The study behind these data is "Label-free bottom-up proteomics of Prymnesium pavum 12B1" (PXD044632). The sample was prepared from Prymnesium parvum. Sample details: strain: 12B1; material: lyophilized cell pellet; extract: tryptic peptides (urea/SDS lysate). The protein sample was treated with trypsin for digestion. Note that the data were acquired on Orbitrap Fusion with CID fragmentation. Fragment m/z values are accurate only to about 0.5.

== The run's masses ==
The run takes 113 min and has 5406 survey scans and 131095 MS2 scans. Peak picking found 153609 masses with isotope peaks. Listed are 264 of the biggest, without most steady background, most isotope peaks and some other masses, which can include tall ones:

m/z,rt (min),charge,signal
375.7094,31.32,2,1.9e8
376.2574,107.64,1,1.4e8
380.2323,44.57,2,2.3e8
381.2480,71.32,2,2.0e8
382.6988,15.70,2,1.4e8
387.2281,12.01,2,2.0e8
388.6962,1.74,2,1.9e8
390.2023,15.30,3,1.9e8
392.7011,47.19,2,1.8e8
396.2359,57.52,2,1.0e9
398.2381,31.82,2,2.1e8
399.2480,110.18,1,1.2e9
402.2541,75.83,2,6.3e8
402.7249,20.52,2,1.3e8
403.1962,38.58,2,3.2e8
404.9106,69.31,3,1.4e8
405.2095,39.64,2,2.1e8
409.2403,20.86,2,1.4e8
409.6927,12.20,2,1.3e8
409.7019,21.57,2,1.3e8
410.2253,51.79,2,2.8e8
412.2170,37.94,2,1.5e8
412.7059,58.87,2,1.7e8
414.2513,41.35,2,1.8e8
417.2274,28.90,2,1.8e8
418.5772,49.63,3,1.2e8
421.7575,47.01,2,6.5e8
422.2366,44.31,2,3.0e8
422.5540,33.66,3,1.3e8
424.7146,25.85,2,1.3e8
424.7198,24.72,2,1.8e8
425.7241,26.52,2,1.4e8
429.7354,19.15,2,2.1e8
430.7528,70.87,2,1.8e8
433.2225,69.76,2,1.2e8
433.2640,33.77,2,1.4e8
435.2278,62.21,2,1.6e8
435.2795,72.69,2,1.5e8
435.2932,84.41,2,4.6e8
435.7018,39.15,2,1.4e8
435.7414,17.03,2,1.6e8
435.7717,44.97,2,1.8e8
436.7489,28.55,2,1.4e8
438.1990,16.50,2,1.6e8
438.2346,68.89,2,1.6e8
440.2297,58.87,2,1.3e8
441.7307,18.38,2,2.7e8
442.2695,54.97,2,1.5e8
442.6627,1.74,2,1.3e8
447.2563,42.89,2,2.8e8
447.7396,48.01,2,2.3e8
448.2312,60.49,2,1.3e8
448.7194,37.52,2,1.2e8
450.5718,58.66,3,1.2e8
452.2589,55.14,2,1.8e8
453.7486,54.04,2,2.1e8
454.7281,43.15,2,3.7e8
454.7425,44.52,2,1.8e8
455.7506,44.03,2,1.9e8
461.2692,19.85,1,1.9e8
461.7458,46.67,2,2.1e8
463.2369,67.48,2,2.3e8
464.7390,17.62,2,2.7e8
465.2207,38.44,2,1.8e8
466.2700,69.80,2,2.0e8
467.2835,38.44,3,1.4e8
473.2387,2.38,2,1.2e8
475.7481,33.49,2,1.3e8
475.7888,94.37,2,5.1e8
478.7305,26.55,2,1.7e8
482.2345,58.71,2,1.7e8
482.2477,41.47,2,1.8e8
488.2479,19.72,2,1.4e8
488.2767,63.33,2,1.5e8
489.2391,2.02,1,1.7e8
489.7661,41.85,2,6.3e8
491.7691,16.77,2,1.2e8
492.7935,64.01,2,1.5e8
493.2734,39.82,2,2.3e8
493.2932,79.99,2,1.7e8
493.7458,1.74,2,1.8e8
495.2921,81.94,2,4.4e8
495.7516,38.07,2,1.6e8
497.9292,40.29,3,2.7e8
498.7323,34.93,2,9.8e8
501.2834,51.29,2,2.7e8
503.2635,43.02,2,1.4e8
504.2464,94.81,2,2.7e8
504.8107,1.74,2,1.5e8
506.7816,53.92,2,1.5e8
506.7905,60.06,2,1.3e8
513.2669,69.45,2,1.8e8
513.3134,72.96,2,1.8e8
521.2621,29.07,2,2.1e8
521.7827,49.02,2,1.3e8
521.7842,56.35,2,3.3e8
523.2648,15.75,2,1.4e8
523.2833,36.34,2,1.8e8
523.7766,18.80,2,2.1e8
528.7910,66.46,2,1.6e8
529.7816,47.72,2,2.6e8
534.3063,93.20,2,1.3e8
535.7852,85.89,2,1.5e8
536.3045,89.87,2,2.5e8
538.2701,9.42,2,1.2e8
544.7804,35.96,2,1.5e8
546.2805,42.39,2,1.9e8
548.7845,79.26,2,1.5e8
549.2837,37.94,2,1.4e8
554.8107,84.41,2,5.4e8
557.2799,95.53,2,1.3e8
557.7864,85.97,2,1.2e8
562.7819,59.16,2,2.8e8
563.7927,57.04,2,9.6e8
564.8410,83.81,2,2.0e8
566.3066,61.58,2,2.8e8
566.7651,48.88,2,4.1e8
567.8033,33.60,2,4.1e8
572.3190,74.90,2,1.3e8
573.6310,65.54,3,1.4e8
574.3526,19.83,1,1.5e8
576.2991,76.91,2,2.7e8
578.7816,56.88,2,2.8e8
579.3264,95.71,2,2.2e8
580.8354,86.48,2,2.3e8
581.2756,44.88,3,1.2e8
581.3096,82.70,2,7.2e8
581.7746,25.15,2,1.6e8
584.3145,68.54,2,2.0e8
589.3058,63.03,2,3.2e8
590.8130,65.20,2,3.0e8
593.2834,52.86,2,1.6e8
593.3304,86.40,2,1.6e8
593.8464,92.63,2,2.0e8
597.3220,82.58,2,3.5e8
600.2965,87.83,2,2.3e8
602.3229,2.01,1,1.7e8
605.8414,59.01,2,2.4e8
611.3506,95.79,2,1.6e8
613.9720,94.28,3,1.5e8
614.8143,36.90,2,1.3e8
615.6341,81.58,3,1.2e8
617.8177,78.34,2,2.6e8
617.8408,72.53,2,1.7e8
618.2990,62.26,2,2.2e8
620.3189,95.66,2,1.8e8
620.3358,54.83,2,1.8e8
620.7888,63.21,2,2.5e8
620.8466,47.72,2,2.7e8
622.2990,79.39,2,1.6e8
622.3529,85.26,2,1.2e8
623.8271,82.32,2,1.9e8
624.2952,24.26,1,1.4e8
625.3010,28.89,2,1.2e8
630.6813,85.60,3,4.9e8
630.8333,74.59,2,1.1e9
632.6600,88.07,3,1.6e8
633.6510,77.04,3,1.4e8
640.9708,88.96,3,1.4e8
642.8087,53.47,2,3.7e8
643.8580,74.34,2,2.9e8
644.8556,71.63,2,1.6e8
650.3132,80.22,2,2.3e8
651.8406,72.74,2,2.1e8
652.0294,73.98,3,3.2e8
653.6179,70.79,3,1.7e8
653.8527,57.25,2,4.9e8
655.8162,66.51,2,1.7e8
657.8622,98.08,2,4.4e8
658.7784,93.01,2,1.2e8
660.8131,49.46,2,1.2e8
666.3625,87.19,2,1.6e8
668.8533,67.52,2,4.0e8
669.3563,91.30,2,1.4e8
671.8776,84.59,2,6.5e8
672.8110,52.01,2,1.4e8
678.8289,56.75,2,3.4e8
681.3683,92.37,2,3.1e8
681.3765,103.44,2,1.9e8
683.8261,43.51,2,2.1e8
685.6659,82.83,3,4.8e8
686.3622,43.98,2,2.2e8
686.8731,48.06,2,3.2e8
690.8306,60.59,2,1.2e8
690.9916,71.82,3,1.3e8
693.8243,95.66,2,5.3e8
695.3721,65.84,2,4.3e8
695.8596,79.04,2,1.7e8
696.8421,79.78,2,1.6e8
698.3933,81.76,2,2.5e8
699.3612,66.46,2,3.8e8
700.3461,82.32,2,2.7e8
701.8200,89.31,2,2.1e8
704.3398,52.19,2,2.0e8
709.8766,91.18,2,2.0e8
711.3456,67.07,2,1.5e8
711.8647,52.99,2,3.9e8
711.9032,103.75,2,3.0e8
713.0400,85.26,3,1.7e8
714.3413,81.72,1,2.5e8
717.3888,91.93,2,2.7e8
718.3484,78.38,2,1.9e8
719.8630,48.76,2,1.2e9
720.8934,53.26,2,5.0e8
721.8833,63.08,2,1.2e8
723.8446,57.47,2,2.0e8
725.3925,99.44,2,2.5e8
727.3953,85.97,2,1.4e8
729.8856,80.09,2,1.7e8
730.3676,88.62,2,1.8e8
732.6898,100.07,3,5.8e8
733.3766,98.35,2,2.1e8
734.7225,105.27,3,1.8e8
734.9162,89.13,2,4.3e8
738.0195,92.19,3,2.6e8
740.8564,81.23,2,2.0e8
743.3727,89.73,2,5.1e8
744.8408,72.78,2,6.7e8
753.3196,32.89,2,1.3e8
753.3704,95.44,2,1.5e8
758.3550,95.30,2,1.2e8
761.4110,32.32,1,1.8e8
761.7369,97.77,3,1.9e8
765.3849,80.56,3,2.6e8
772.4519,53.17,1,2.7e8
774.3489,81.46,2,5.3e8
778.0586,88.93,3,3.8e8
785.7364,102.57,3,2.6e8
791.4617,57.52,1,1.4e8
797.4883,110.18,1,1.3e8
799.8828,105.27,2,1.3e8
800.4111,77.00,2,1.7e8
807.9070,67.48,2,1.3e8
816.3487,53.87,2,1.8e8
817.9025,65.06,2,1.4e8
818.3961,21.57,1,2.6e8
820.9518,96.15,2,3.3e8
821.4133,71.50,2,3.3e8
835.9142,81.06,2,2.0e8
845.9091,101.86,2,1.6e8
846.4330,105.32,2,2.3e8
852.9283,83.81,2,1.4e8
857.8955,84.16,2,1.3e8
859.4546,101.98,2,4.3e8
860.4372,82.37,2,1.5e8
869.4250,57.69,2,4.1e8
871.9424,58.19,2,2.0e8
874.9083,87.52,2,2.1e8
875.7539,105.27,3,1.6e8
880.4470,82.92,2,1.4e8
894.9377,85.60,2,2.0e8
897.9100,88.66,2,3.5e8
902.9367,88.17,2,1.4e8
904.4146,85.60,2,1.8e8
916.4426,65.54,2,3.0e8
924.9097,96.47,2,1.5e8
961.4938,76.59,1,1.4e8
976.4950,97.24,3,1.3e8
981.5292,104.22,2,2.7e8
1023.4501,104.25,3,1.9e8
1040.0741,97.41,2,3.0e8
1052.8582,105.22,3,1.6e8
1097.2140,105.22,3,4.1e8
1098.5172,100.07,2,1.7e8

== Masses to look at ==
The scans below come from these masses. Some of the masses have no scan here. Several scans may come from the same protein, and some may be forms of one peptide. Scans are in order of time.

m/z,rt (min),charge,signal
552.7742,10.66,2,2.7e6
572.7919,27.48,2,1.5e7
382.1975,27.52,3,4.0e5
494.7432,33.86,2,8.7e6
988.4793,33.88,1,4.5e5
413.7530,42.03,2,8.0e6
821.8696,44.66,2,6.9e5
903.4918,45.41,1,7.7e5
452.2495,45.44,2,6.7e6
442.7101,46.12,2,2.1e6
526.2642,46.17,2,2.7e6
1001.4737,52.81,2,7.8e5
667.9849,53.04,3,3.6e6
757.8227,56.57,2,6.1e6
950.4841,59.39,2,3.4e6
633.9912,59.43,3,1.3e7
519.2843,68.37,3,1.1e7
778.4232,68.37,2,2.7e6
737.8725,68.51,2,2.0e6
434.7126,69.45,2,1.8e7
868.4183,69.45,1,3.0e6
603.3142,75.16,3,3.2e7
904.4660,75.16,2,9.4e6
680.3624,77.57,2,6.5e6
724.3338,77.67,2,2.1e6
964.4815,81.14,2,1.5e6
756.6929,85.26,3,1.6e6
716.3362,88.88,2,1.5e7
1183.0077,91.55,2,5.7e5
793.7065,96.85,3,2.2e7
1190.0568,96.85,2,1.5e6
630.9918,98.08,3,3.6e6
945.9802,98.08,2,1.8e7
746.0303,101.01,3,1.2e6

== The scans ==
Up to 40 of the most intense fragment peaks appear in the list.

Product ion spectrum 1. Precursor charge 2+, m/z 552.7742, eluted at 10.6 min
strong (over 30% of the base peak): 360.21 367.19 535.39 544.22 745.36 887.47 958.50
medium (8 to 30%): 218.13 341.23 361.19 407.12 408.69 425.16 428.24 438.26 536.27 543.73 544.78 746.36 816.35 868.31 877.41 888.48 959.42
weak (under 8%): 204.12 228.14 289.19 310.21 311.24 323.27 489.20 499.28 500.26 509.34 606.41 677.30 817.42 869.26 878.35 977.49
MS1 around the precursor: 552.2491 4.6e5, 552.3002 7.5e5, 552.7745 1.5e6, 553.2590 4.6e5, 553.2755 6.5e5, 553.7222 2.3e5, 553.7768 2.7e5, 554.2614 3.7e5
Candidates:
* ARAEAMDAAAK | 0.99
From: Malonyl-CoA:ACP transacylase (MAT) domain-containing protein (AB1Y20_014142, A0AB34IFB6)
Ions assigned:
mz,ion
218.13,y2
289.19,y3
360.21,y4
606.41,y6
677.30,y7
877.41,y9
228.14,b2
428.24,b4
499.28,b5
745.36,b7
816.35,b8
408.69,b8++
887.47,b9
958.50,b10
544.22,prec-H2O++
361.19,y4 M+1
746.36,b7 M+1
817.42,b8 M+1
878.35,y9 M+1
888.48,b9 M+1
959.42,b10 M+1

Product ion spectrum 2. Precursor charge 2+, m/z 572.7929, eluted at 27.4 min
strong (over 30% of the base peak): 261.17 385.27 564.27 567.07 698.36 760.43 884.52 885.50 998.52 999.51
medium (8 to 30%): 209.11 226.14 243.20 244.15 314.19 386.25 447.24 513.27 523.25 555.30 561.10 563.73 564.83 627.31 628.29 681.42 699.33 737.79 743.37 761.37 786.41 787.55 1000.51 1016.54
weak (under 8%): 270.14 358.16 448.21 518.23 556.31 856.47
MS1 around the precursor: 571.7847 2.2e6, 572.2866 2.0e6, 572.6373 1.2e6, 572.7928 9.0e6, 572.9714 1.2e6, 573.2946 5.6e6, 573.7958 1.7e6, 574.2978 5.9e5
Candidates:
* RIDQNAWNK | 0.99
From: Malonyl-CoA:ACP transacylase (MAT) domain-containing protein (AB1Y20_014142, A0AB34IFB6)
Ions assigned:
mz,ion
261.17,y2
447.24,y3
518.23,y4
760.43,y6
270.14,b2
385.27,b3
513.27,b4
627.31,b5
314.19,b5++
698.36,b6
884.52,b7
998.52,b8
243.20,y2-H2O
244.15,y2-NH3
743.37,y6-NH3
681.42,b6-NH3
856.47,a7
564.27,prec-H2O++
386.25,b3 M+1
448.21,y3 M+1
628.29,b5 M+1
699.33,b6 M+1
761.37,y6 M+1
885.50,b7 M+1

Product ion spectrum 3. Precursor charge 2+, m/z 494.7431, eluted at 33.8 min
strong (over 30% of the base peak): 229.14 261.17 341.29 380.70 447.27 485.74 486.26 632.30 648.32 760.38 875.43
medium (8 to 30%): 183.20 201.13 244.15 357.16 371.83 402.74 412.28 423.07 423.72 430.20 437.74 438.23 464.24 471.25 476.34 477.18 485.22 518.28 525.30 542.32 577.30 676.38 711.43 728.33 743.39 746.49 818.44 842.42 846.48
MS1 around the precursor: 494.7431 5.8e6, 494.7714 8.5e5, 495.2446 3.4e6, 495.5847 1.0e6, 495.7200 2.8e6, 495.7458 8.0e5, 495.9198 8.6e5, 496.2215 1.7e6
Compared with scan 2, this peptide measures about 156.10 Da lighter. Recurring here: that scan's y2, y3, y4 and y6. Moved by the same mass: scan 2's b3 to 229.14 (b2 here), b4 to 357.16 (b3 here), b5 to 471.25 (b4 here), b6 to 542.32 (b5 here), b7 to 728.33 (b6 here).
Candidates:
* IDQNAWNK | 0.99
From: Malonyl-CoA:ACP transacylase (MAT) domain-containing protein (AB1Y20_014142, A0AB34IFB6)
Ions assigned:
mz,ion
261.17,y2
447.27,y3
518.28,y4
632.30,y5
760.38,y6
380.70,y6++
875.43,y7
438.23,y7++
229.14,b2
357.16,b3
471.25,b4
542.32,b5
728.33,b6
842.42,b7
244.15,y2-NH3
430.20,y3-NH3
743.39,y6-NH3
525.30,b5-NH3
201.13,a2
485.74,prec-H2O++

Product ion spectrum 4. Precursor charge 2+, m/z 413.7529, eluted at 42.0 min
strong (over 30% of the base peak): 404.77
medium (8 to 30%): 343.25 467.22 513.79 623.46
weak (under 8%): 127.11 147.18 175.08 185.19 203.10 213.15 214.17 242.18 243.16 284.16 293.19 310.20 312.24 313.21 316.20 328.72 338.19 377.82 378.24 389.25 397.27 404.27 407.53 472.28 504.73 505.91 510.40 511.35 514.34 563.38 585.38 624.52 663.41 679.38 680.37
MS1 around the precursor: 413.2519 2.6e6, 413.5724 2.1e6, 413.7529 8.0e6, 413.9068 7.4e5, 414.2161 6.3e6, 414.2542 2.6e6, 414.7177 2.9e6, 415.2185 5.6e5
Candidates:
* QLLEPVK | 0.65
* none of these | 0.35
From: Malonyl-CoA:ACP transacylase (MAT) domain-containing protein (AB1Y20_014142, A0AB34IFB6), if the peptide is right
Ions assigned:
mz,ion
147.18,y1
343.25,y3
472.28,y4
585.38,y5
338.19,b3-NH3
467.22,b4-NH3
563.38,b5-H2O
404.77,prec-H2O++

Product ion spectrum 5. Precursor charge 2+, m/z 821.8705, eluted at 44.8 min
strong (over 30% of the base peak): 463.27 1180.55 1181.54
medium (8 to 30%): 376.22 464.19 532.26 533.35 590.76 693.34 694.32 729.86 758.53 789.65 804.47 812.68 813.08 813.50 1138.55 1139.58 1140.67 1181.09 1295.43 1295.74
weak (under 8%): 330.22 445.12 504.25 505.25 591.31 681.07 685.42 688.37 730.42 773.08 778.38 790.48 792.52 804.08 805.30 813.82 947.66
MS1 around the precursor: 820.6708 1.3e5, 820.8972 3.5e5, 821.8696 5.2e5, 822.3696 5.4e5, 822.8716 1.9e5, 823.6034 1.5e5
Candidates:
* SPYDPQYVEEC[Carbamidomethyl]KK | 0.99
From: Malonyl-CoA:ACP transacylase (MAT) domain-containing protein (AB1Y20_014142, A0AB34IFB6)
Ions assigned:
mz,ion
693.34,y5
792.52,y6
1180.55,y9
590.76,y9++
1295.74,y10
729.86,y11++
778.38,y12++
463.27,b4
688.37,b6
533.35,y8-H2O++
330.22,b3-H2O
445.12,b4-H2O
532.26,a5
812.68,prec-H2O++
464.19,b4 M+1

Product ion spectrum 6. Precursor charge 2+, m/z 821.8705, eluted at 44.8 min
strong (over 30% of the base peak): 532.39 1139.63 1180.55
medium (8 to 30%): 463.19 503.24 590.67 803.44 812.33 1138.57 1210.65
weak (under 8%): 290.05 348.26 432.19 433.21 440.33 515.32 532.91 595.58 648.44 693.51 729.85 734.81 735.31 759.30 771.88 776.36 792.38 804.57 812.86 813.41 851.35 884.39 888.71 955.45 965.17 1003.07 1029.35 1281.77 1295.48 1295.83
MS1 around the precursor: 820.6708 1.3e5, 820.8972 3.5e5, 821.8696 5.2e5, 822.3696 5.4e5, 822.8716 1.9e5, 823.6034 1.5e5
Same precursor as scan 5 and at about the same time. Recurring here: that scan's b4, y5, y6, y9, y9++, y10 and y11++.
Candidates:
* SPYDPQYVEEC[Carbamidomethyl]KK | 0.99
From: Malonyl-CoA:ACP transacylase (MAT) domain-containing protein (AB1Y20_014142, A0AB34IFB6)
Ions assigned:
mz,ion
693.51,y5
792.38,y6
955.45,y7
1180.55,y9
590.67,y9++
1295.48,y10
648.44,y10++
729.85,y11++
348.26,b3
463.19,b4
851.35,b7
812.86,prec-H2O++

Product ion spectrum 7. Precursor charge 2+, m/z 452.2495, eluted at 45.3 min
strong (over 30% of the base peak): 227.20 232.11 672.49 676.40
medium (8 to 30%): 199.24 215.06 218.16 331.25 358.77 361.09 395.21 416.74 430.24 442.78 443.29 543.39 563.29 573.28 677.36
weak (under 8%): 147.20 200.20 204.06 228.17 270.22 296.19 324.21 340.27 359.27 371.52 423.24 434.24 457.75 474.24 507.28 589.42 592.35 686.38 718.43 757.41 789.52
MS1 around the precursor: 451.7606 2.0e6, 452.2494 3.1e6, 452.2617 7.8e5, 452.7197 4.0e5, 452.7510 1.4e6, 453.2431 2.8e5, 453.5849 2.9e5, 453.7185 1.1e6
Candidates:
* AC[Carbamidomethyl]ELVLAK | 0.99
From: Malonyl-CoA:ACP transacylase (MAT) domain-containing protein (AB1Y20_014142, A0AB34IFB6)
Ions assigned:
mz,ion
147.20,y1
218.16,y2
331.25,y3
430.24,y4
543.39,y5
672.49,y6
416.74,y7++
232.11,b2
361.09,b3
474.24,b4
573.28,b5
686.38,b6
757.41,b7
215.06,b2-NH3
204.06,a2
443.29,prec-H2O++

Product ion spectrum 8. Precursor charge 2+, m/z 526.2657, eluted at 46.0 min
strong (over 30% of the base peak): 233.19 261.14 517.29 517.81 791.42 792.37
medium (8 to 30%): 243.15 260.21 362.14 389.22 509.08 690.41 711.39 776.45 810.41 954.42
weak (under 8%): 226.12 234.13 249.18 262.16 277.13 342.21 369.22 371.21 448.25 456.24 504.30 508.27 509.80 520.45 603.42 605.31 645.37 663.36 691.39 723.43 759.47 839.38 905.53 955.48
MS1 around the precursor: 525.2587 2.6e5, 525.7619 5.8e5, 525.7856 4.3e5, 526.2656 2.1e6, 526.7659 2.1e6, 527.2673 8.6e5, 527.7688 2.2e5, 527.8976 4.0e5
Candidates:
* PYTSVDEIK | 0.99
From: Malonyl-CoA:ACP transacylase (MAT) domain-containing protein (AB1Y20_014142, A0AB34IFB6)
Ions assigned:
mz,ion
260.21,y2
389.22,y3
504.30,y4
603.42,y5
690.41,y6
791.42,y7
954.42,y8
261.14,b2
362.14,b3
663.36,b6
905.53,b8
371.21,y3-H2O
645.37,b6-H2O
233.19,a2
243.15,b2-H2O or y2-NH3
517.29,prec-H2O++
691.39,y6 M+1
955.48,y8 M+1

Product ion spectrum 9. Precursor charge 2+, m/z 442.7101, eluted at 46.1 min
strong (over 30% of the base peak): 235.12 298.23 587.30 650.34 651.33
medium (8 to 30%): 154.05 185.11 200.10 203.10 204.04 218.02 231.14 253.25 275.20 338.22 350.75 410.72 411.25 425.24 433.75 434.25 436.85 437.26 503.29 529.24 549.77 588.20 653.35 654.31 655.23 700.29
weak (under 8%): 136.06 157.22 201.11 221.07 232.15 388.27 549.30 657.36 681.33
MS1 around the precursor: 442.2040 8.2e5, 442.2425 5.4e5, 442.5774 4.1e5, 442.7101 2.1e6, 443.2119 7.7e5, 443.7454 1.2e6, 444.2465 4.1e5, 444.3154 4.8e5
Candidates:
* SM[Oxidation]FDIAGK | 0.99
From: Malonyl-CoA:ACP transacylase (MAT) domain-containing protein (AB1Y20_014142, A0AB34IFB6)
Ions assigned:
mz,ion
204.04,y2
275.20,y3
388.27,y4
503.29,y5
650.34,y6
235.12,b2
681.33,b6
433.75,prec-H2O++

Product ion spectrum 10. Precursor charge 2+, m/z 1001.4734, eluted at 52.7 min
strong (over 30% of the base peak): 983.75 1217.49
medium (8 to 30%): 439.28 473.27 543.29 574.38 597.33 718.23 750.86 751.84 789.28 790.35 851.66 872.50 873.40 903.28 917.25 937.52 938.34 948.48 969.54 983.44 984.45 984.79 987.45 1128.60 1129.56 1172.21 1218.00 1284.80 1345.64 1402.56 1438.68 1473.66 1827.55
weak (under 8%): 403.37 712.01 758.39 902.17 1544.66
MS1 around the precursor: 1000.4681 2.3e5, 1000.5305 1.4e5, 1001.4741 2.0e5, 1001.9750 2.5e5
Candidates:
* AAESVAAGKPWTDTPESER | 0.90
From: Malonyl-CoA:ACP transacylase (MAT) domain-containing protein (AB1Y20_014142, A0AB34IFB6)
Ions assigned:
mz,ion
718.23,y6
1217.49,y10
1345.64,y11
1402.56,y12
1473.66,y13
1544.66,y14
1284.80,b13
917.25,y8-NH3

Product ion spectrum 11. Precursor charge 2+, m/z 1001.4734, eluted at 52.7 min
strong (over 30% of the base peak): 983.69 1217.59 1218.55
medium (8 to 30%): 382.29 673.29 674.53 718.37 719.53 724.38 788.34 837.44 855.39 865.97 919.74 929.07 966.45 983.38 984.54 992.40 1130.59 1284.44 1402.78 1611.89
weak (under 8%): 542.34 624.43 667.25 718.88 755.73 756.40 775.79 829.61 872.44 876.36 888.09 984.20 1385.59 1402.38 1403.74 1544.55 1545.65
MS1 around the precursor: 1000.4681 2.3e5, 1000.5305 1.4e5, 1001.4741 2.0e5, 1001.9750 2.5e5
Same precursor as scan 10 and at about the same time. Shared peaks include scan 10's b13, y6, y10, y12 and y14.
Candidates:
* AAESVAAGKPWTDTPESER | 0.99
From: Malonyl-CoA:ACP transacylase (MAT) domain-containing protein (AB1Y20_014142, A0AB34IFB6)
Ions assigned:
mz,ion
718.37,y6
1217.59,y10
673.29,y11++
1402.78,y12
1544.55,y14
865.97,y16++
966.45,y18++
1284.44,b13
1611.89,b16
992.40,prec-H2O++
1218.55,y10 M+1
1403.74,y12 M+1
1545.65,y14 M+1

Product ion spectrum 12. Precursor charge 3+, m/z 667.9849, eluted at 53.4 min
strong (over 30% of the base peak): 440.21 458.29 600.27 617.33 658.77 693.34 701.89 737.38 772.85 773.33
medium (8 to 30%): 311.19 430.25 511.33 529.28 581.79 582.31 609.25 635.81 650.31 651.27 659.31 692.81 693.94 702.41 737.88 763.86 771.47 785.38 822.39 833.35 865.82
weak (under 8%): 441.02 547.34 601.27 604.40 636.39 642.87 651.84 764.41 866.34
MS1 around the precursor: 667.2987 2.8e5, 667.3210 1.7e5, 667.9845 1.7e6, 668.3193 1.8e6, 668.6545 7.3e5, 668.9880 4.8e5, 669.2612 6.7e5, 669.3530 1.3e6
Candidates:
* AAESVAAGKPWTDTPESER | 0.99
From: Malonyl-CoA:ACP transacylase (MAT) domain-containing protein (AB1Y20_014142, A0AB34IFB6)
Ions assigned:
mz,ion
617.33,y5
833.35,y7
609.25,y10++
701.89,y12++
737.38,y13++
772.85,y14++
822.39,y15++
865.82,y16++
458.29,b5
529.28,b6
600.27,b7
785.38,b9
642.87,b13++
693.34,b14++
763.86,y14-H2O++
440.21,b5-H2O
511.33,b6-H2O
582.31,b7-H2O
430.25,a5
441.02,b5-H2O M+1
601.27,b7 M+1

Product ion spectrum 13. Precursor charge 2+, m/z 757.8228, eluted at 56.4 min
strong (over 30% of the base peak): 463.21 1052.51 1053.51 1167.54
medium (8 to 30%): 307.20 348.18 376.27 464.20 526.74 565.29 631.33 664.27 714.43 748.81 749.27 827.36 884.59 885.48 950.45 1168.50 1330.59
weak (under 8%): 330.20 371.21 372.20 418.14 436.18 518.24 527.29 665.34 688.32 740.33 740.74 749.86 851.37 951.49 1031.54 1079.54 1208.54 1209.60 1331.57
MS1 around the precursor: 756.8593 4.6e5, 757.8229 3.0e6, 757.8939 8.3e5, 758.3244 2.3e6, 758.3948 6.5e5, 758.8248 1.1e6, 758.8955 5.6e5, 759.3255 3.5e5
Against scan 5, this peptide measures about 128.10 Da lighter. Shared peaks include scan 5's b4 and b6. Shifted by that mass, divided by the ion's charge: scan 5's y5 to 565.29 (y4 here), y6 to 664.27 (y5 here), y9 to 1052.51 (y8 here), y9++ to 526.74 (y8++ here), y10 to 1167.54 (y9 here).
Candidates:
* SPYDPQYVEEC[Carbamidomethyl]K | 0.99
From: Malonyl-CoA:ACP transacylase (MAT) domain-containing protein (AB1Y20_014142, A0AB34IFB6)
Ions assigned:
mz,ion
307.20,y2
436.18,y3
565.29,y4
664.27,y5
827.36,y6
1052.51,y8
526.74,y8++
1167.54,y9
1330.59,y10
714.43,y11++
348.18,b3
463.21,b4
688.32,b6
851.37,b7
950.45,b8
1079.54,b9
1208.54,b10
418.14,y3-H2O
330.20,b3-H2O
748.81,prec-H2O++
464.20,b4 M+1
665.34,y5 M+1
951.49,b8 M+1
1053.51,y8 M+1
1168.50,y9 M+1
1209.60,b10 M+1
1331.57,y10 M+1

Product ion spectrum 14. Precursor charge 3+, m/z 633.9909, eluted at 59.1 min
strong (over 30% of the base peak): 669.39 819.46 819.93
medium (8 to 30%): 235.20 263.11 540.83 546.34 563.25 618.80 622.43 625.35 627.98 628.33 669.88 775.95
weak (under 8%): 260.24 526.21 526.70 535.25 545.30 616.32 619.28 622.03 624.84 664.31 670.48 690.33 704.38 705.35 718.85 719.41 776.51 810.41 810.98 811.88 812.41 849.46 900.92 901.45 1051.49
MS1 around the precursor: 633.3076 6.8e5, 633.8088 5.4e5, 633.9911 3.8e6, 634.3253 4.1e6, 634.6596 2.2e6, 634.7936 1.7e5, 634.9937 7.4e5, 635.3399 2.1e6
Candidates:
* VYSNVTGKPYTSVDEIK | 0.99
From: Malonyl-CoA:ACP transacylase (MAT) domain-containing protein (AB1Y20_014142, A0AB34IFB6)
Ions assigned:
mz,ion
260.24,y2
690.33,y6
1051.49,y9
526.21,y9++
618.80,y11++
669.39,y12++
718.85,y13++
775.95,y14++
819.46,y15++
901.45,y16++
263.11,b2
563.25,b5
664.31,b6
849.46,b8
810.41,y15-H2O++
545.30,b5-H2O
704.38,b7-NH3
235.20,a2
535.25,a5
546.34,b10-H2O++ or b5-NH3
627.98,prec-H2O+++

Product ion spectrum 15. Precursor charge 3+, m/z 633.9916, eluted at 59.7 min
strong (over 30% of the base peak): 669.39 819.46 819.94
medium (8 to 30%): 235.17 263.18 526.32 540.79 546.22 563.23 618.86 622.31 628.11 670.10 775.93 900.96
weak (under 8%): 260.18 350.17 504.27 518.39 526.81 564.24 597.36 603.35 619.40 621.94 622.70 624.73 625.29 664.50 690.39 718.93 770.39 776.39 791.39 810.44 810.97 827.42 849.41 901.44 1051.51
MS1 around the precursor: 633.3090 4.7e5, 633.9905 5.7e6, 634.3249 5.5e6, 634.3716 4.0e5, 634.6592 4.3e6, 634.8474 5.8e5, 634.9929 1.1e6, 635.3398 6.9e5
Same precursor as scan 14. Shared peaks include scan 14's y9, y9++, y11++, y12++, y13++, y14++, y15++ and y16++.
Candidates:
* VYSNVTGKPYTSVDEIK | 0.99
From: Malonyl-CoA:ACP transacylase (MAT) domain-containing protein (AB1Y20_014142, A0AB34IFB6)
Ions assigned:
mz,ion
260.18,y2
504.27,y4
603.35,y5
690.39,y6
791.39,y7
1051.51,y9
526.32,y9++
618.86,y11++
669.39,y12++
718.93,y13++
775.93,y14++
819.46,y15++
900.96,y16++
263.18,b2
350.17,b3
563.23,b5
849.41,b8
810.44,y15-H2O++
235.17,a2
546.22,b5-NH3 or b10-H2O++
628.11,prec-H2O+++
564.24,b5 M+1

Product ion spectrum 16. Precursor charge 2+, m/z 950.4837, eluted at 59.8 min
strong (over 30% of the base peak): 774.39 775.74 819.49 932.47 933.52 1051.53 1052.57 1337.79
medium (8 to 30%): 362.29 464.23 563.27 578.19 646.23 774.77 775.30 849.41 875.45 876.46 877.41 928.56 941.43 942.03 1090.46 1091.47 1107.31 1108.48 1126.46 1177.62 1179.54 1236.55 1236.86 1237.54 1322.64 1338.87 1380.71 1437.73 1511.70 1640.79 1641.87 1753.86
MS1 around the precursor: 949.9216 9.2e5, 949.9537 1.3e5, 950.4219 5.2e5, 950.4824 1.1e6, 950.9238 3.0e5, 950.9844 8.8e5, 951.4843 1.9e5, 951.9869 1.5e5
The same neutral mass as scan 15, at another charge and at about the same time. Shared peaks include that scan's b5, b8, y9, y14++ and y15++.
Candidates:
* VYSNVTGKPYTSVDEIK | 0.99
From: Malonyl-CoA:ACP transacylase (MAT) domain-containing protein (AB1Y20_014142, A0AB34IFB6)
Ions assigned:
mz,ion
1051.53,y9
1179.54,y10
1236.55,y11
1337.79,y12
775.74,y14++
819.49,y15++
464.23,b4
563.27,b5
849.41,b8
1511.70,b14
1640.79,b15
1753.86,b16
774.39,y7-NH3
646.23,b6-H2O
928.56,b9-H2O
941.43,prec-H2O++
1052.57,y9 M+1
1338.87,y12 M+1
1641.87,b15 M+1

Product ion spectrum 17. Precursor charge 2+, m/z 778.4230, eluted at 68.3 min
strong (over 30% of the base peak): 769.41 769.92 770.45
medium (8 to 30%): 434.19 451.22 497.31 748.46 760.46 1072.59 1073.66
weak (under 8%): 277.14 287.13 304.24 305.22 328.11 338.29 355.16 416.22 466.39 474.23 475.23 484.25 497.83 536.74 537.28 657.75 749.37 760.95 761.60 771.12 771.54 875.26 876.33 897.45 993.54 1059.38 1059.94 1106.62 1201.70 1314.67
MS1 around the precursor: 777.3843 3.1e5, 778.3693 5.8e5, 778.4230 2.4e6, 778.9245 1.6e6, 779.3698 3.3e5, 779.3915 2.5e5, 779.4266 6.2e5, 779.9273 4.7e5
Candidates:
* QLLEPVKWEQGTK | 0.99
From: Malonyl-CoA:ACP transacylase (MAT) domain-containing protein (AB1Y20_014142, A0AB34IFB6)
Ions assigned:
mz,ion
748.46,y6
876.33,y7
1072.59,y9
536.74,y9++
1201.70,y10
1314.67,y11
355.16,b3
484.25,b4
287.13,y3-H2O
416.22,y4-NH3
338.29,b3-NH3
466.39,b4-H2O
1106.62,b9-NH3
769.92,prec-H2O++
749.37,y6 M+1
1073.66,y9 M+1

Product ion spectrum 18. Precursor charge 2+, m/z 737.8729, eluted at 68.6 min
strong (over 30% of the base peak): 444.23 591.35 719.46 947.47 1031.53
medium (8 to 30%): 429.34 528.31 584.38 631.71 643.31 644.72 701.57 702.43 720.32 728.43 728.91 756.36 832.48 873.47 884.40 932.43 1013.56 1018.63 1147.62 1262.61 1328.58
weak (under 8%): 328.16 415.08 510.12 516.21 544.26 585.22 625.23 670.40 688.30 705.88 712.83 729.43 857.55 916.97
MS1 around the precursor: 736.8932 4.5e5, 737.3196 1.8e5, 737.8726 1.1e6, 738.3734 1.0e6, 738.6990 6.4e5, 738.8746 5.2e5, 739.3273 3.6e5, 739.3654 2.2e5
Candidates:
* VLDEADIQM[Oxidation]PSIK | 0.99
From: Malonyl-CoA:ACP transacylase (MAT) domain-containing protein (AB1Y20_014142, A0AB34IFB6)
Ions assigned:
mz,ion
444.23,y4
591.35,y5
719.46,y6
832.48,y7
947.47,y8
1018.63,y9
1147.62,y10
1262.61,y11
631.71,y11++
688.30,y12++
328.16,b3
528.31,b5
643.31,b6
756.36,b7
884.40,b8
1031.53,b9
1328.58,b12
702.43,y6-NH3
625.23,b6-H2O
1013.56,b9-H2O
429.34,a4
728.43,a7
728.91,prec-H2O++
720.32,y6 M+1

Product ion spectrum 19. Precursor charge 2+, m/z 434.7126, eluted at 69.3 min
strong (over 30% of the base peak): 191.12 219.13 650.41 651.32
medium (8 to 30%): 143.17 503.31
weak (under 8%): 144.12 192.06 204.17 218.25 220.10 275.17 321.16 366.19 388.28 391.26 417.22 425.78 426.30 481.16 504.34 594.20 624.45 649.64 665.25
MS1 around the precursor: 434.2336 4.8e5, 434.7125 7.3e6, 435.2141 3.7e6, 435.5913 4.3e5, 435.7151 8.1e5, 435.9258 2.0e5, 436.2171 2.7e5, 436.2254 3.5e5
Relative to scan 9, this peptide measures about 16.00 Da lighter. Recurring here: scan 9's y2, y3, y4, y5 and y6. Moved by the same mass: that scan's b2 to 219.13.
Candidates:
* SMFDIAGK | 0.99
From: Malonyl-CoA:ACP transacylase (MAT) domain-containing protein (AB1Y20_014142, A0AB34IFB6)
Ions assigned:
mz,ion
204.17,y2
275.17,y3
388.28,y4
503.31,y5
650.41,y6
219.13,b2
366.19,b3
481.16,b4
191.12,a2
425.78,prec-H2O++
504.34,y5 M+1
651.32,y6 M+1

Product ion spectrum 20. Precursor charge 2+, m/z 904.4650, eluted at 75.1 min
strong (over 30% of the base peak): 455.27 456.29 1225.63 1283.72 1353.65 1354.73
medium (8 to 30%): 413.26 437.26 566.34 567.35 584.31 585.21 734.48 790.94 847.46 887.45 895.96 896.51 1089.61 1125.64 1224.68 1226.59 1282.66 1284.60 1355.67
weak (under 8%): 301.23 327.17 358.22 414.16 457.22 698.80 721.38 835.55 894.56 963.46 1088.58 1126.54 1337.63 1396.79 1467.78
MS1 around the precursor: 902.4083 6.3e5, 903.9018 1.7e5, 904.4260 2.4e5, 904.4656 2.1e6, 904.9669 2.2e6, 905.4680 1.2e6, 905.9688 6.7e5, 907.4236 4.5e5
Candidates:
* DLIALGHNQYVEPGPGK | 0.99
From: Malonyl-CoA:ACP transacylase (MAT) domain-containing protein (AB1Y20_014142, A0AB34IFB6)
Ions assigned:
mz,ion
301.23,y3
358.22,y4
455.27,y5
584.31,y6
1088.58,y10
1225.63,y11
1282.66,y12
847.46,y16++
413.26,b4
1125.64,b10
1224.68,b11
1353.65,b12
437.26,y5-H2O
566.34,y6-H2O or b6-NH3
1126.54,b10 M+1
1226.59,y11 M+1

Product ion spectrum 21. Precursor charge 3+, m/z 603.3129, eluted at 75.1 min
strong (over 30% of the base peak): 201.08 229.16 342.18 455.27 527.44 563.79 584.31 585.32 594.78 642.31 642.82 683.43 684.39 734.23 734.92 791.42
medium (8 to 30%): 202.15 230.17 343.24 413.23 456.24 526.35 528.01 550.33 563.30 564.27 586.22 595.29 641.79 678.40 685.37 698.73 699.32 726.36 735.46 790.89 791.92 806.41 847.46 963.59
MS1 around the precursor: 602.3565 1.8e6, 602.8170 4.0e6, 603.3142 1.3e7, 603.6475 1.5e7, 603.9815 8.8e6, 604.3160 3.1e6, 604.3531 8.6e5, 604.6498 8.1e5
Same neutral mass as scan 20, in a different charge state and at about the same time. Shared peaks include that scan's b4, y5 and y6.
Candidates:
* DLIALGHNQYVEPGPGK | 0.99
From: Malonyl-CoA:ACP transacylase (MAT) domain-containing protein (AB1Y20_014142, A0AB34IFB6)
Ions assigned:
mz,ion
455.27,y5
584.31,y6
683.43,y7
641.79,y12++
698.73,y13++
734.23,y14++
790.89,y15++
527.44,y15+++
229.16,b2
342.18,b3
413.23,b4
526.35,b5
563.30,b10++
726.36,b13++
201.08,a2

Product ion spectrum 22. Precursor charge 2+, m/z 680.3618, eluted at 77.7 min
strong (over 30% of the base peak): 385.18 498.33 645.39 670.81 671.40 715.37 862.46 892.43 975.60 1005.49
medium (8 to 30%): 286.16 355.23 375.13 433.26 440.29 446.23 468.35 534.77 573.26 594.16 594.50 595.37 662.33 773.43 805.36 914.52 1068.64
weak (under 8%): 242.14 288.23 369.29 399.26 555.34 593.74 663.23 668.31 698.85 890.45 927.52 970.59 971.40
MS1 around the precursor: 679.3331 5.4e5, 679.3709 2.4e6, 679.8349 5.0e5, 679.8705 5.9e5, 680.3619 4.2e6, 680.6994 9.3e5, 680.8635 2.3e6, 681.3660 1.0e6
Candidates:
* DVAVLFPGQGTQK | 0.99
From: Malonyl-CoA:ACP transacylase (MAT) domain-containing protein (AB1Y20_014142, A0AB34IFB6)
Ions assigned:
mz,ion
433.26,y4
715.37,y7
862.46,y8
975.60,y9
573.26,y11++
286.16,b3
385.18,b4
498.33,b5
645.39,b6
927.52,b9
1068.64,b11-NH3
671.40,prec-H2O++

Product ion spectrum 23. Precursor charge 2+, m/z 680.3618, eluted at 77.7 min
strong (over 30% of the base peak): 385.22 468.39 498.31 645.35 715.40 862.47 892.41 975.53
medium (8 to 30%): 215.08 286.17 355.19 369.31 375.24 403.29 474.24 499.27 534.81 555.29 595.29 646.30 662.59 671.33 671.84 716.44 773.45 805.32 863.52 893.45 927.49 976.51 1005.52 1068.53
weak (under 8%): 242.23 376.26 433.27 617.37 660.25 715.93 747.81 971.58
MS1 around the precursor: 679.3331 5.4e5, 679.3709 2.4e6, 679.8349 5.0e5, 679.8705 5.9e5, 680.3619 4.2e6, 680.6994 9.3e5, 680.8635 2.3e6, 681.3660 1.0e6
Same precursor as scan 22 and at about the same time. Recurring here: scan 22's b4, b5, b6, b9, y4, y7, y8 and y9.
Candidates:
* DVAVLFPGQGTQK | 0.99
From: Malonyl-CoA:ACP transacylase (MAT) domain-containing protein (AB1Y20_014142, A0AB34IFB6)
Ions assigned:
mz,ion
376.26,y3
433.27,y4
715.40,y7
862.47,y8
975.53,y9
215.08,b2
286.17,b3
385.22,b4
498.31,b5
645.35,b6
927.49,b9
1068.53,b11-NH3
617.37,a6
671.33,prec-H2O++
499.27,b5 M+1
646.30,b6 M+1
863.52,y8 M+1
976.51,y9 M+1

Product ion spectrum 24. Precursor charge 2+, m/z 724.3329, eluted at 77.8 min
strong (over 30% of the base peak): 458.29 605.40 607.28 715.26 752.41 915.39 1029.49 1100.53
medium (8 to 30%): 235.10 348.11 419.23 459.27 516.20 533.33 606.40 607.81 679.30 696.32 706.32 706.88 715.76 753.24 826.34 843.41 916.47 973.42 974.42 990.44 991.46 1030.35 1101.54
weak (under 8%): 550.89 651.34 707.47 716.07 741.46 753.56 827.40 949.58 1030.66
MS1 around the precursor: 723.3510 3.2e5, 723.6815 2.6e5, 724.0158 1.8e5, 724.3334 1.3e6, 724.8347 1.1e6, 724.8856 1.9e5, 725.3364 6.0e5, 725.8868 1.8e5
Candidates:
* AYIANYM[Oxidation]FPEGR | 0.99
From: Malonyl-CoA:ACP transacylase (MAT) domain-containing protein (AB1Y20_014142, A0AB34IFB6)
Ions assigned:
mz,ion
458.29,y4
605.40,y5
752.41,y6
915.39,y7
1029.49,y8
1100.53,y9
550.89,y9++
607.28,y10++
235.10,b2
348.11,b3
419.23,b4
533.33,b5
696.32,b6
843.41,b7
990.44,b8
516.20,b5-NH3
679.30,b6-NH3
826.34,b7-NH3
973.42,b8-NH3
715.26,prec-H2O++
459.27,y4 M+1
606.40,y5 M+1
753.24,y6 M+1
827.40,b7-NH3 M+1
916.47,y7 M+1
974.42,b8-NH3 M+1
991.46,b8 M+1
1030.35,y8 M+1
1101.54,y9 M+1

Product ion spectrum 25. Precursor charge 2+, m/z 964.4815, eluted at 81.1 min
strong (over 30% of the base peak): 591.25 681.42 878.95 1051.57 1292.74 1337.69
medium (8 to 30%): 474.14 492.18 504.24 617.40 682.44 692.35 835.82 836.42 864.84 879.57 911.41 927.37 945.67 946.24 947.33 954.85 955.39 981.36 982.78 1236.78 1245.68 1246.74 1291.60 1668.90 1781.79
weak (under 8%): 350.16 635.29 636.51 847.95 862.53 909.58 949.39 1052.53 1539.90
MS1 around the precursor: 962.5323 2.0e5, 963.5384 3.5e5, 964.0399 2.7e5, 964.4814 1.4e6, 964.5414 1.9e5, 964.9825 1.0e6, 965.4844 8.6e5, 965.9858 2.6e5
Compared with scan 15, the neutral mass is about 28.00 Da heavier. Recurring here: that scan's y4 and y9. Moved by the same mass: that scan's b5 to 591.25.
Candidates:
* [Formyl]-VYSNVTGKPYTSVDEIK | 0.85
* none of these | 0.15
From: Malonyl-CoA:ACP transacylase (MAT) domain-containing protein (AB1Y20_014142, A0AB34IFB6)
Ions assigned:
mz,ion
504.24,y4
1051.57,y9
1236.78,y11
1337.69,y12
492.18,b4
591.25,b5
692.35,b6
1539.90,b14
1668.90,b15
1781.79,b16
474.14,b4-H2O
350.16,a3
955.39,prec-H2O++
1052.53,y9 M+1

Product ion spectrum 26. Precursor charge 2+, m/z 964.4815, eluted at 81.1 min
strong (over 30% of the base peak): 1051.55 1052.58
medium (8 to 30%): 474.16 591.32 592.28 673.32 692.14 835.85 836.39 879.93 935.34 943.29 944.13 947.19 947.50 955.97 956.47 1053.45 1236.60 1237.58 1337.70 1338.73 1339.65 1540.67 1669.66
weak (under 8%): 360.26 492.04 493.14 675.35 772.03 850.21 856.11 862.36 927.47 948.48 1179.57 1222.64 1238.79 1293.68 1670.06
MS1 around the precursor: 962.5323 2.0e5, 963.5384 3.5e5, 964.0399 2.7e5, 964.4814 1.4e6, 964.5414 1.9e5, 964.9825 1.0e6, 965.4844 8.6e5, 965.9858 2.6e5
Candidates:
* [Formyl]-VYSNVTGKPYTSVDEIK | 0.40
* none of these | 0.60
From: Malonyl-CoA:ACP transacylase (MAT) domain-containing protein (AB1Y20_014142, A0AB34IFB6), if the peptide is right
Ions assigned:
mz,ion
1051.55,y9
1179.57,y10
1236.60,y11
1337.70,y12
591.32,b5
692.14,b6
673.32,y6-NH3
360.26,b3-H2O
474.16,b4-H2O
675.35,b6-NH3
956.47,b9-H2O

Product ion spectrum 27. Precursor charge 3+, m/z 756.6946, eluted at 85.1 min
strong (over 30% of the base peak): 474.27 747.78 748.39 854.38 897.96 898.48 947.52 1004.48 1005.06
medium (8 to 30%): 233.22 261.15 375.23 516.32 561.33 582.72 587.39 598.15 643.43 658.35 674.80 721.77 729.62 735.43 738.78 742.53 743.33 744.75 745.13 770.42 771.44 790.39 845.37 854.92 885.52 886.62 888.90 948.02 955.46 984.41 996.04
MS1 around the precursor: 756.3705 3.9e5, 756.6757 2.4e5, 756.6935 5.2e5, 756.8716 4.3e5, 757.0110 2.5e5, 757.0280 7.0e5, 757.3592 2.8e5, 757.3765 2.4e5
Candidates:
* M[Oxidation]LNVSGAFHTPYM[Oxidation]EAAGAALGK | 0.90
From: Malonyl-CoA:ACP transacylase (MAT) domain-containing protein (AB1Y20_014142, A0AB34IFB6)
Ions assigned:
mz,ion
516.32,y6
587.39,y7
658.35,y8
598.15,y12++
790.39,y15++
854.38,y17++
897.96,y18++
947.52,y19++
1004.48,y20++
261.15,b2
375.23,b3
474.27,b4
561.33,b5
770.42,y9-NH3
955.46,b9-H2O
233.22,a2
771.44,y9-NH3 M+1

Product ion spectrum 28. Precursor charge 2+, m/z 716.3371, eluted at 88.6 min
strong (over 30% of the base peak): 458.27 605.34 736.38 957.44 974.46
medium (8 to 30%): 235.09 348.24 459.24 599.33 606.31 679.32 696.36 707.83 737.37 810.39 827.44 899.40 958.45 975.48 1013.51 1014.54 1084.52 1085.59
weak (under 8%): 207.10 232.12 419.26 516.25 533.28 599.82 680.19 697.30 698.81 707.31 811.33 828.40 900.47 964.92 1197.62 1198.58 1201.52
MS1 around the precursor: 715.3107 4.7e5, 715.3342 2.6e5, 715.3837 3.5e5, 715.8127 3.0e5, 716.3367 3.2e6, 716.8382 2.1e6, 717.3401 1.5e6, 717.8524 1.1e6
Compared with scan 24, the neutral mass is about 15.99 Da lighter. Recurring here: that scan's b2, b3, b4, b5, b6, y4 and y5. Moved by the same mass: scan 24's b7 to 827.44, b8 to 974.46, y6 to 736.38, y7 to 899.40, y8 to 1013.51.
Candidates:
* AYIANYMFPEGR | 0.99
From: Malonyl-CoA:ACP transacylase (MAT) domain-containing protein (AB1Y20_014142, A0AB34IFB6)
Ions assigned:
mz,ion
232.12,y2
458.27,y4
605.34,y5
736.38,y6
899.40,y7
1013.51,y8
1084.52,y9
1197.62,y10
599.33,y10++
235.09,b2
348.24,b3
419.26,b4
533.28,b5
696.36,b6
827.44,b7
974.46,b8
516.25,b5-NH3
679.32,b6-NH3
810.39,b7-NH3
957.44,b8-NH3
207.10,a2
707.31,prec-H2O++
459.24,y4 M+1
606.31,y5 M+1
680.19,b6-NH3 M+1
697.30,b6 M+1
737.37,y6 M+1
811.33,b7-NH3 M+1
828.40,b7 M+1
900.47,y7 M+1
958.45,b8-NH3 M+1
975.48,b8 M+1
1014.54,y8 M+1
1085.59,y9 M+1
1198.58,y10 M+1

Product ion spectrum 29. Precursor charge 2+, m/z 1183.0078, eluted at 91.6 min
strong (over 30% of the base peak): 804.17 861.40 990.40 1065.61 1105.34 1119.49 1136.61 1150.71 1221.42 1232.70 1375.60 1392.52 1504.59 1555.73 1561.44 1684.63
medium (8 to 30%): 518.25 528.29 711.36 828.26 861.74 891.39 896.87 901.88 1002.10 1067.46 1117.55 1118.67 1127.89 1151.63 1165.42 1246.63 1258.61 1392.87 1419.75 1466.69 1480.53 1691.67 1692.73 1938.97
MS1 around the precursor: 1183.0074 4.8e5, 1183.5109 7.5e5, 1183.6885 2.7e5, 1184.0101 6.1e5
Candidates:
* VFVGDYEYC[Carbamidomethyl]LEEGNEAEDVK | 0.90
From: Malonyl-CoA:ACP transacylase (MAT) domain-containing protein (AB1Y20_014142, A0AB34IFB6)
Ions assigned:
mz,ion
804.17,y7
861.40,y8
990.40,y9
1119.49,y10
1232.70,y11
1392.52,y12
1555.73,y13
1684.63,y14
518.25,b5
1246.63,b10
1375.60,b11
1504.59,b12
1561.44,b13

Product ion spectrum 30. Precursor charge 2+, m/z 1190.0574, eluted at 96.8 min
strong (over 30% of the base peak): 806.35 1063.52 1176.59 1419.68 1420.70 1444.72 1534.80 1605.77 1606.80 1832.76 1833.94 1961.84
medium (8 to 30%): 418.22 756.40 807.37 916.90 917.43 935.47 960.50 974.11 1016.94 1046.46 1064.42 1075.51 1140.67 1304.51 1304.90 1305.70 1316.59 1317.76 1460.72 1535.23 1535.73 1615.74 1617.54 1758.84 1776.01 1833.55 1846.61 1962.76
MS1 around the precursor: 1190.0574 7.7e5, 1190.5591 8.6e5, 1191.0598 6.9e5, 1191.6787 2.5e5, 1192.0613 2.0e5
Candidates:
* SGMASIGGIADDKLQEC[Carbamidomethyl]LDEAAK | 0.99
From: Malonyl-CoA:ACP transacylase (MAT) domain-containing protein (AB1Y20_014142, A0AB34IFB6)
Ions assigned:
mz,ion
418.22,y4
806.35,y7
935.47,y8
1063.52,y9
1176.59,y10
1304.51,y11
1419.68,y12
1534.80,y13
1605.77,y14
1776.01,y16
1832.76,y17
916.90,y17++
1016.94,y19++
960.50,b11
1075.51,b12
1316.59,b14
1444.72,b15
1961.84,b19
1046.46,y9-NH3
1758.84,y16-NH3
756.40,b9-H2O
807.37,y7 M+1
1064.42,y9 M+1
1317.76,b14 M+1
1420.70,y12 M+1
1606.80,y14 M+1
1962.76,b19 M+1

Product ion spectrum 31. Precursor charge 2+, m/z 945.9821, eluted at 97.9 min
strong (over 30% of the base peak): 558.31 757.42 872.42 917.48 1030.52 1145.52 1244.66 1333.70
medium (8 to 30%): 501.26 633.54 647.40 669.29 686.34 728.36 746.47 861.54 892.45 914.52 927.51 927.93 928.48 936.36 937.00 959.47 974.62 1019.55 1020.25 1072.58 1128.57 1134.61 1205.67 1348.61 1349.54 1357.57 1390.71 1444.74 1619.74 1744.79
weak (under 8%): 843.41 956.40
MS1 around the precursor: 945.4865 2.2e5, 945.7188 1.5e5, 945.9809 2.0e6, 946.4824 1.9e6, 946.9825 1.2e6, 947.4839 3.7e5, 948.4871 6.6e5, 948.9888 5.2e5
Candidates:
* ILGYSLVDLC[Carbamidomethyl]AQGPQEK | 0.99
From: Malonyl-CoA:ACP transacylase (MAT) domain-containing protein (AB1Y20_014142, A0AB34IFB6)
Ions assigned:
mz,ion
501.26,y4
558.31,y5
686.34,y6
757.42,y7
917.48,y8
1030.52,y9
1145.52,y10
1244.66,y11
1357.57,y12
1444.74,y13
647.40,b6
746.47,b7
861.54,b8
974.62,b9
1134.61,b10
1205.67,b11
1333.70,b12
1390.71,b13
1744.79,b16
669.29,y6-NH3
1128.57,y10-NH3
728.36,b7-H2O
843.41,b8-H2O
956.40,b9-H2O
937.00,prec-H2O++

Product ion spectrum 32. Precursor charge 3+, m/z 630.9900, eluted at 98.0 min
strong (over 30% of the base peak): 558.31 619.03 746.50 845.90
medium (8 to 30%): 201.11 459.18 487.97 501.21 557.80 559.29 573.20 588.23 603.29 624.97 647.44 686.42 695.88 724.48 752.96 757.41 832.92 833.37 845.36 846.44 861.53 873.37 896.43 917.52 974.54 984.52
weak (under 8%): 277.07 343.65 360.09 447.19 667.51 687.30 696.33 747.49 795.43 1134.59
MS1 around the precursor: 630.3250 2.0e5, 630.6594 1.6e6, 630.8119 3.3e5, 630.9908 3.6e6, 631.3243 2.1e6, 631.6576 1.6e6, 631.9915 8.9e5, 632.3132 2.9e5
Same neutral mass as scan 31, in a different charge state and at about the same time. The peaks in common include scan 31's b8, b9, b10, y4, y5, y6, y7 and y8.
Candidates:
* ILGYSLVDLC[Carbamidomethyl]AQGPQEK | 0.99
From: Malonyl-CoA:ACP transacylase (MAT) domain-containing protein (AB1Y20_014142, A0AB34IFB6)
Ions assigned:
mz,ion
501.21,y4
558.31,y5
686.42,y6
343.65,y6++
757.41,y7
917.52,y8
459.18,y8++
573.20,y10++
832.92,y15++
447.19,b4
647.44,b6
746.50,b7
861.53,b8
974.54,b9
487.97,b9++
1134.59,b10
603.29,b11++
667.51,b12++
695.88,b13++
873.37,b16++
795.43,y14-H2O++
624.97,prec-H2O+++
559.29,y5 M+1
687.30,y6 M+1
747.49,b7 M+1

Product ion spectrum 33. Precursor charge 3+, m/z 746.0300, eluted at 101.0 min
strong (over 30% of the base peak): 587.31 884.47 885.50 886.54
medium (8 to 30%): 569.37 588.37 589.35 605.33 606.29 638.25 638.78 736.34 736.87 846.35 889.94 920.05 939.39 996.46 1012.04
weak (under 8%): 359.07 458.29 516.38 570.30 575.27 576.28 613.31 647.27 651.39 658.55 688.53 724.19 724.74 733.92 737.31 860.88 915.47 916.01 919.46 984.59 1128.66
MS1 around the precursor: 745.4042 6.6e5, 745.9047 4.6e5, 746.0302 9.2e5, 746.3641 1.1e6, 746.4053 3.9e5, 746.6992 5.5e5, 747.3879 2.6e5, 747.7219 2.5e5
Compared with scan 27, the neutral mass is about 31.99 Da lighter. Recurring here: that scan's y6, y7 and y8.
Candidates:
* MLNVSGAFHTPYMEAAGAALGK | 0.90
From: Malonyl-CoA:ACP transacylase (MAT) domain-containing protein (AB1Y20_014142, A0AB34IFB6)
Ions assigned:
mz,ion
516.38,y6
587.31,y7
658.55,y8
846.35,y17++
996.46,y20++
359.07,b3
458.29,b4
860.88,b16++
916.01,b18-H2O++
569.37,y7-H2O or b11-H2O++
939.39,y19++ or b9-H2O

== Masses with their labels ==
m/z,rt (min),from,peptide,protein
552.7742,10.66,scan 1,ARAEAMDAAAK,Malonyl-CoA:ACP transacylase (MAT) domain-containing protein (A0AB34IFB6)
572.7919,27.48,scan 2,RIDQNAWNK,Malonyl-CoA:ACP transacylase (MAT) domain-containing protein (A0AB34IFB6)
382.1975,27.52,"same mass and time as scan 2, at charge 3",RIDQNAWNK,Malonyl-CoA:ACP transacylase (MAT) domain-containing protein (A0AB34IFB6)
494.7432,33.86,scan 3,IDQNAWNK,Malonyl-CoA:ACP transacylase (MAT) domain-containing protein (A0AB34IFB6)
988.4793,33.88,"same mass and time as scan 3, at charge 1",IDQNAWNK,Malonyl-CoA:ACP transacylase (MAT) domain-containing protein (A0AB34IFB6)
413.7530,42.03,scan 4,QLLEPVK (uncertain),"Malonyl-CoA:ACP transacylase (MAT) domain-containing protein (A0AB34IFB6), if the peptide is right"
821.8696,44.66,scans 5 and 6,SPYDPQYVEEC[Carbamidomethyl]KK,Malonyl-CoA:ACP transacylase (MAT) domain-containing protein (A0AB34IFB6)
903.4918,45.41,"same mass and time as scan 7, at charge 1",AC[Carbamidomethyl]ELVLAK,Malonyl-CoA:ACP transacylase (MAT) domain-containing protein (A0AB34IFB6)
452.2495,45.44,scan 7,AC[Carbamidomethyl]ELVLAK,Malonyl-CoA:ACP transacylase (MAT) domain-containing protein (A0AB34IFB6)
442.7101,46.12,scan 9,SM[Oxidation]FDIAGK,Malonyl-CoA:ACP transacylase (MAT) domain-containing protein (A0AB34IFB6)
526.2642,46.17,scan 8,PYTSVDEIK,Malonyl-CoA:ACP transacylase (MAT) domain-containing protein (A0AB34IFB6)
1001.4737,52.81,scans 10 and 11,AAESVAAGKPWTDTPESER,Malonyl-CoA:ACP transacylase (MAT) domain-containing protein (A0AB34IFB6)
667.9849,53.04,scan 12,AAESVAAGKPWTDTPESER,Malonyl-CoA:ACP transacylase (MAT) domain-containing protein (A0AB34IFB6)
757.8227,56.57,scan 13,SPYDPQYVEEC[Carbamidomethyl]K,Malonyl-CoA:ACP transacylase (MAT) domain-containing protein (A0AB34IFB6)
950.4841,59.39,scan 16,VYSNVTGKPYTSVDEIK,Malonyl-CoA:ACP transacylase (MAT) domain-containing protein (A0AB34IFB6)
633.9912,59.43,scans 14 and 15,VYSNVTGKPYTSVDEIK,Malonyl-CoA:ACP transacylase (MAT) domain-containing protein (A0AB34IFB6)
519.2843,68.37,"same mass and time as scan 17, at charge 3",QLLEPVKWEQGTK,Malonyl-CoA:ACP transacylase (MAT) domain-containing protein (A0AB34IFB6)
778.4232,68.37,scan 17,QLLEPVKWEQGTK,Malonyl-CoA:ACP transacylase (MAT) domain-containing protein (A0AB34IFB6)
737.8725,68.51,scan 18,VLDEADIQM[Oxidation]PSIK,Malonyl-CoA:ACP transacylase (MAT) domain-containing protein (A0AB34IFB6)
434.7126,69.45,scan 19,SMFDIAGK,Malonyl-CoA:ACP transacylase (MAT) domain-containing protein (A0AB34IFB6)
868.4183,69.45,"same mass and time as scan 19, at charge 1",SMFDIAGK,Malonyl-CoA:ACP transacylase (MAT) domain-containing protein (A0AB34IFB6)
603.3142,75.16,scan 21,DLIALGHNQYVEPGPGK,Malonyl-CoA:ACP transacylase (MAT) domain-containing protein (A0AB34IFB6)
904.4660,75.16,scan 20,DLIALGHNQYVEPGPGK,Malonyl-CoA:ACP transacylase (MAT) domain-containing protein (A0AB34IFB6)
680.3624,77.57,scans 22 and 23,DVAVLFPGQGTQK,Malonyl-CoA:ACP transacylase (MAT) domain-containing protein (A0AB34IFB6)
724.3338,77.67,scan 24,AYIANYM[Oxidation]FPEGR,Malonyl-CoA:ACP transacylase (MAT) domain-containing protein (A0AB34IFB6)
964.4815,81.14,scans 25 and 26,[Formyl]-VYSNVTGKPYTSVDEIK,Malonyl-CoA:ACP transacylase (MAT) domain-containing protein (A0AB34IFB6)
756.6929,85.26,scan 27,M[Oxidation]LNVSGAFHTPYM[Oxidation]EAAGAALGK,Malonyl-CoA:ACP transacylase (MAT) domain-containing protein (A0AB34IFB6)
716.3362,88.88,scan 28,AYIANYMFPEGR,Malonyl-CoA:ACP transacylase (MAT) domain-containing protein (A0AB34IFB6)
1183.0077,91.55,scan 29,VFVGDYEYC[Carbamidomethyl]LEEGNEAEDVK,Malonyl-CoA:ACP transacylase (MAT) domain-containing protein (A0AB34IFB6)
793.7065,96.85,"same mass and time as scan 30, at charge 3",SGMASIGGIADDKLQEC[Carbamidomethyl]LDEAAK,Malonyl-CoA:ACP transacylase (MAT) domain-containing protein (A0AB34IFB6)
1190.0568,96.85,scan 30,SGMASIGGIADDKLQEC[Carbamidomethyl]LDEAAK,Malonyl-CoA:ACP transacylase (MAT) domain-containing protein (A0AB34IFB6)
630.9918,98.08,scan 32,ILGYSLVDLC[Carbamidomethyl]AQGPQEK,Malonyl-CoA:ACP transacylase (MAT) domain-containing protein (A0AB34IFB6)
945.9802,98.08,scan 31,ILGYSLVDLC[Carbamidomethyl]AQGPQEK,Malonyl-CoA:ACP transacylase (MAT) domain-containing protein (A0AB34IFB6)
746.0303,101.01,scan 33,MLNVSGAFHTPYMEAAGAALGK,Malonyl-CoA:ACP transacylase (MAT) domain-containing protein (A0AB34IFB6)

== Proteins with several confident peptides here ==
- Scans 1, 2, 3, 5, 6, 7, 8, 9, 10, 11, 12, 13, 14, 15, 16, 17, 18, 19, 20, 21, 22, 23, 24, 25, 27, 28, 29, 30, 31, 32 and 33: 19 peptides of Malonyl-CoA:ACP transacylase (MAT) domain-containing protein (AB1Y20_014142, A0AB34IFB6). These scans cover residues 58-77, 110-122, 146-177, 192-216, 280-290, 294-316, 323-334, 346-353, 360-411, 417-446 and 454-462 of its 468 residues. Scans 4 and 26 may belong here too.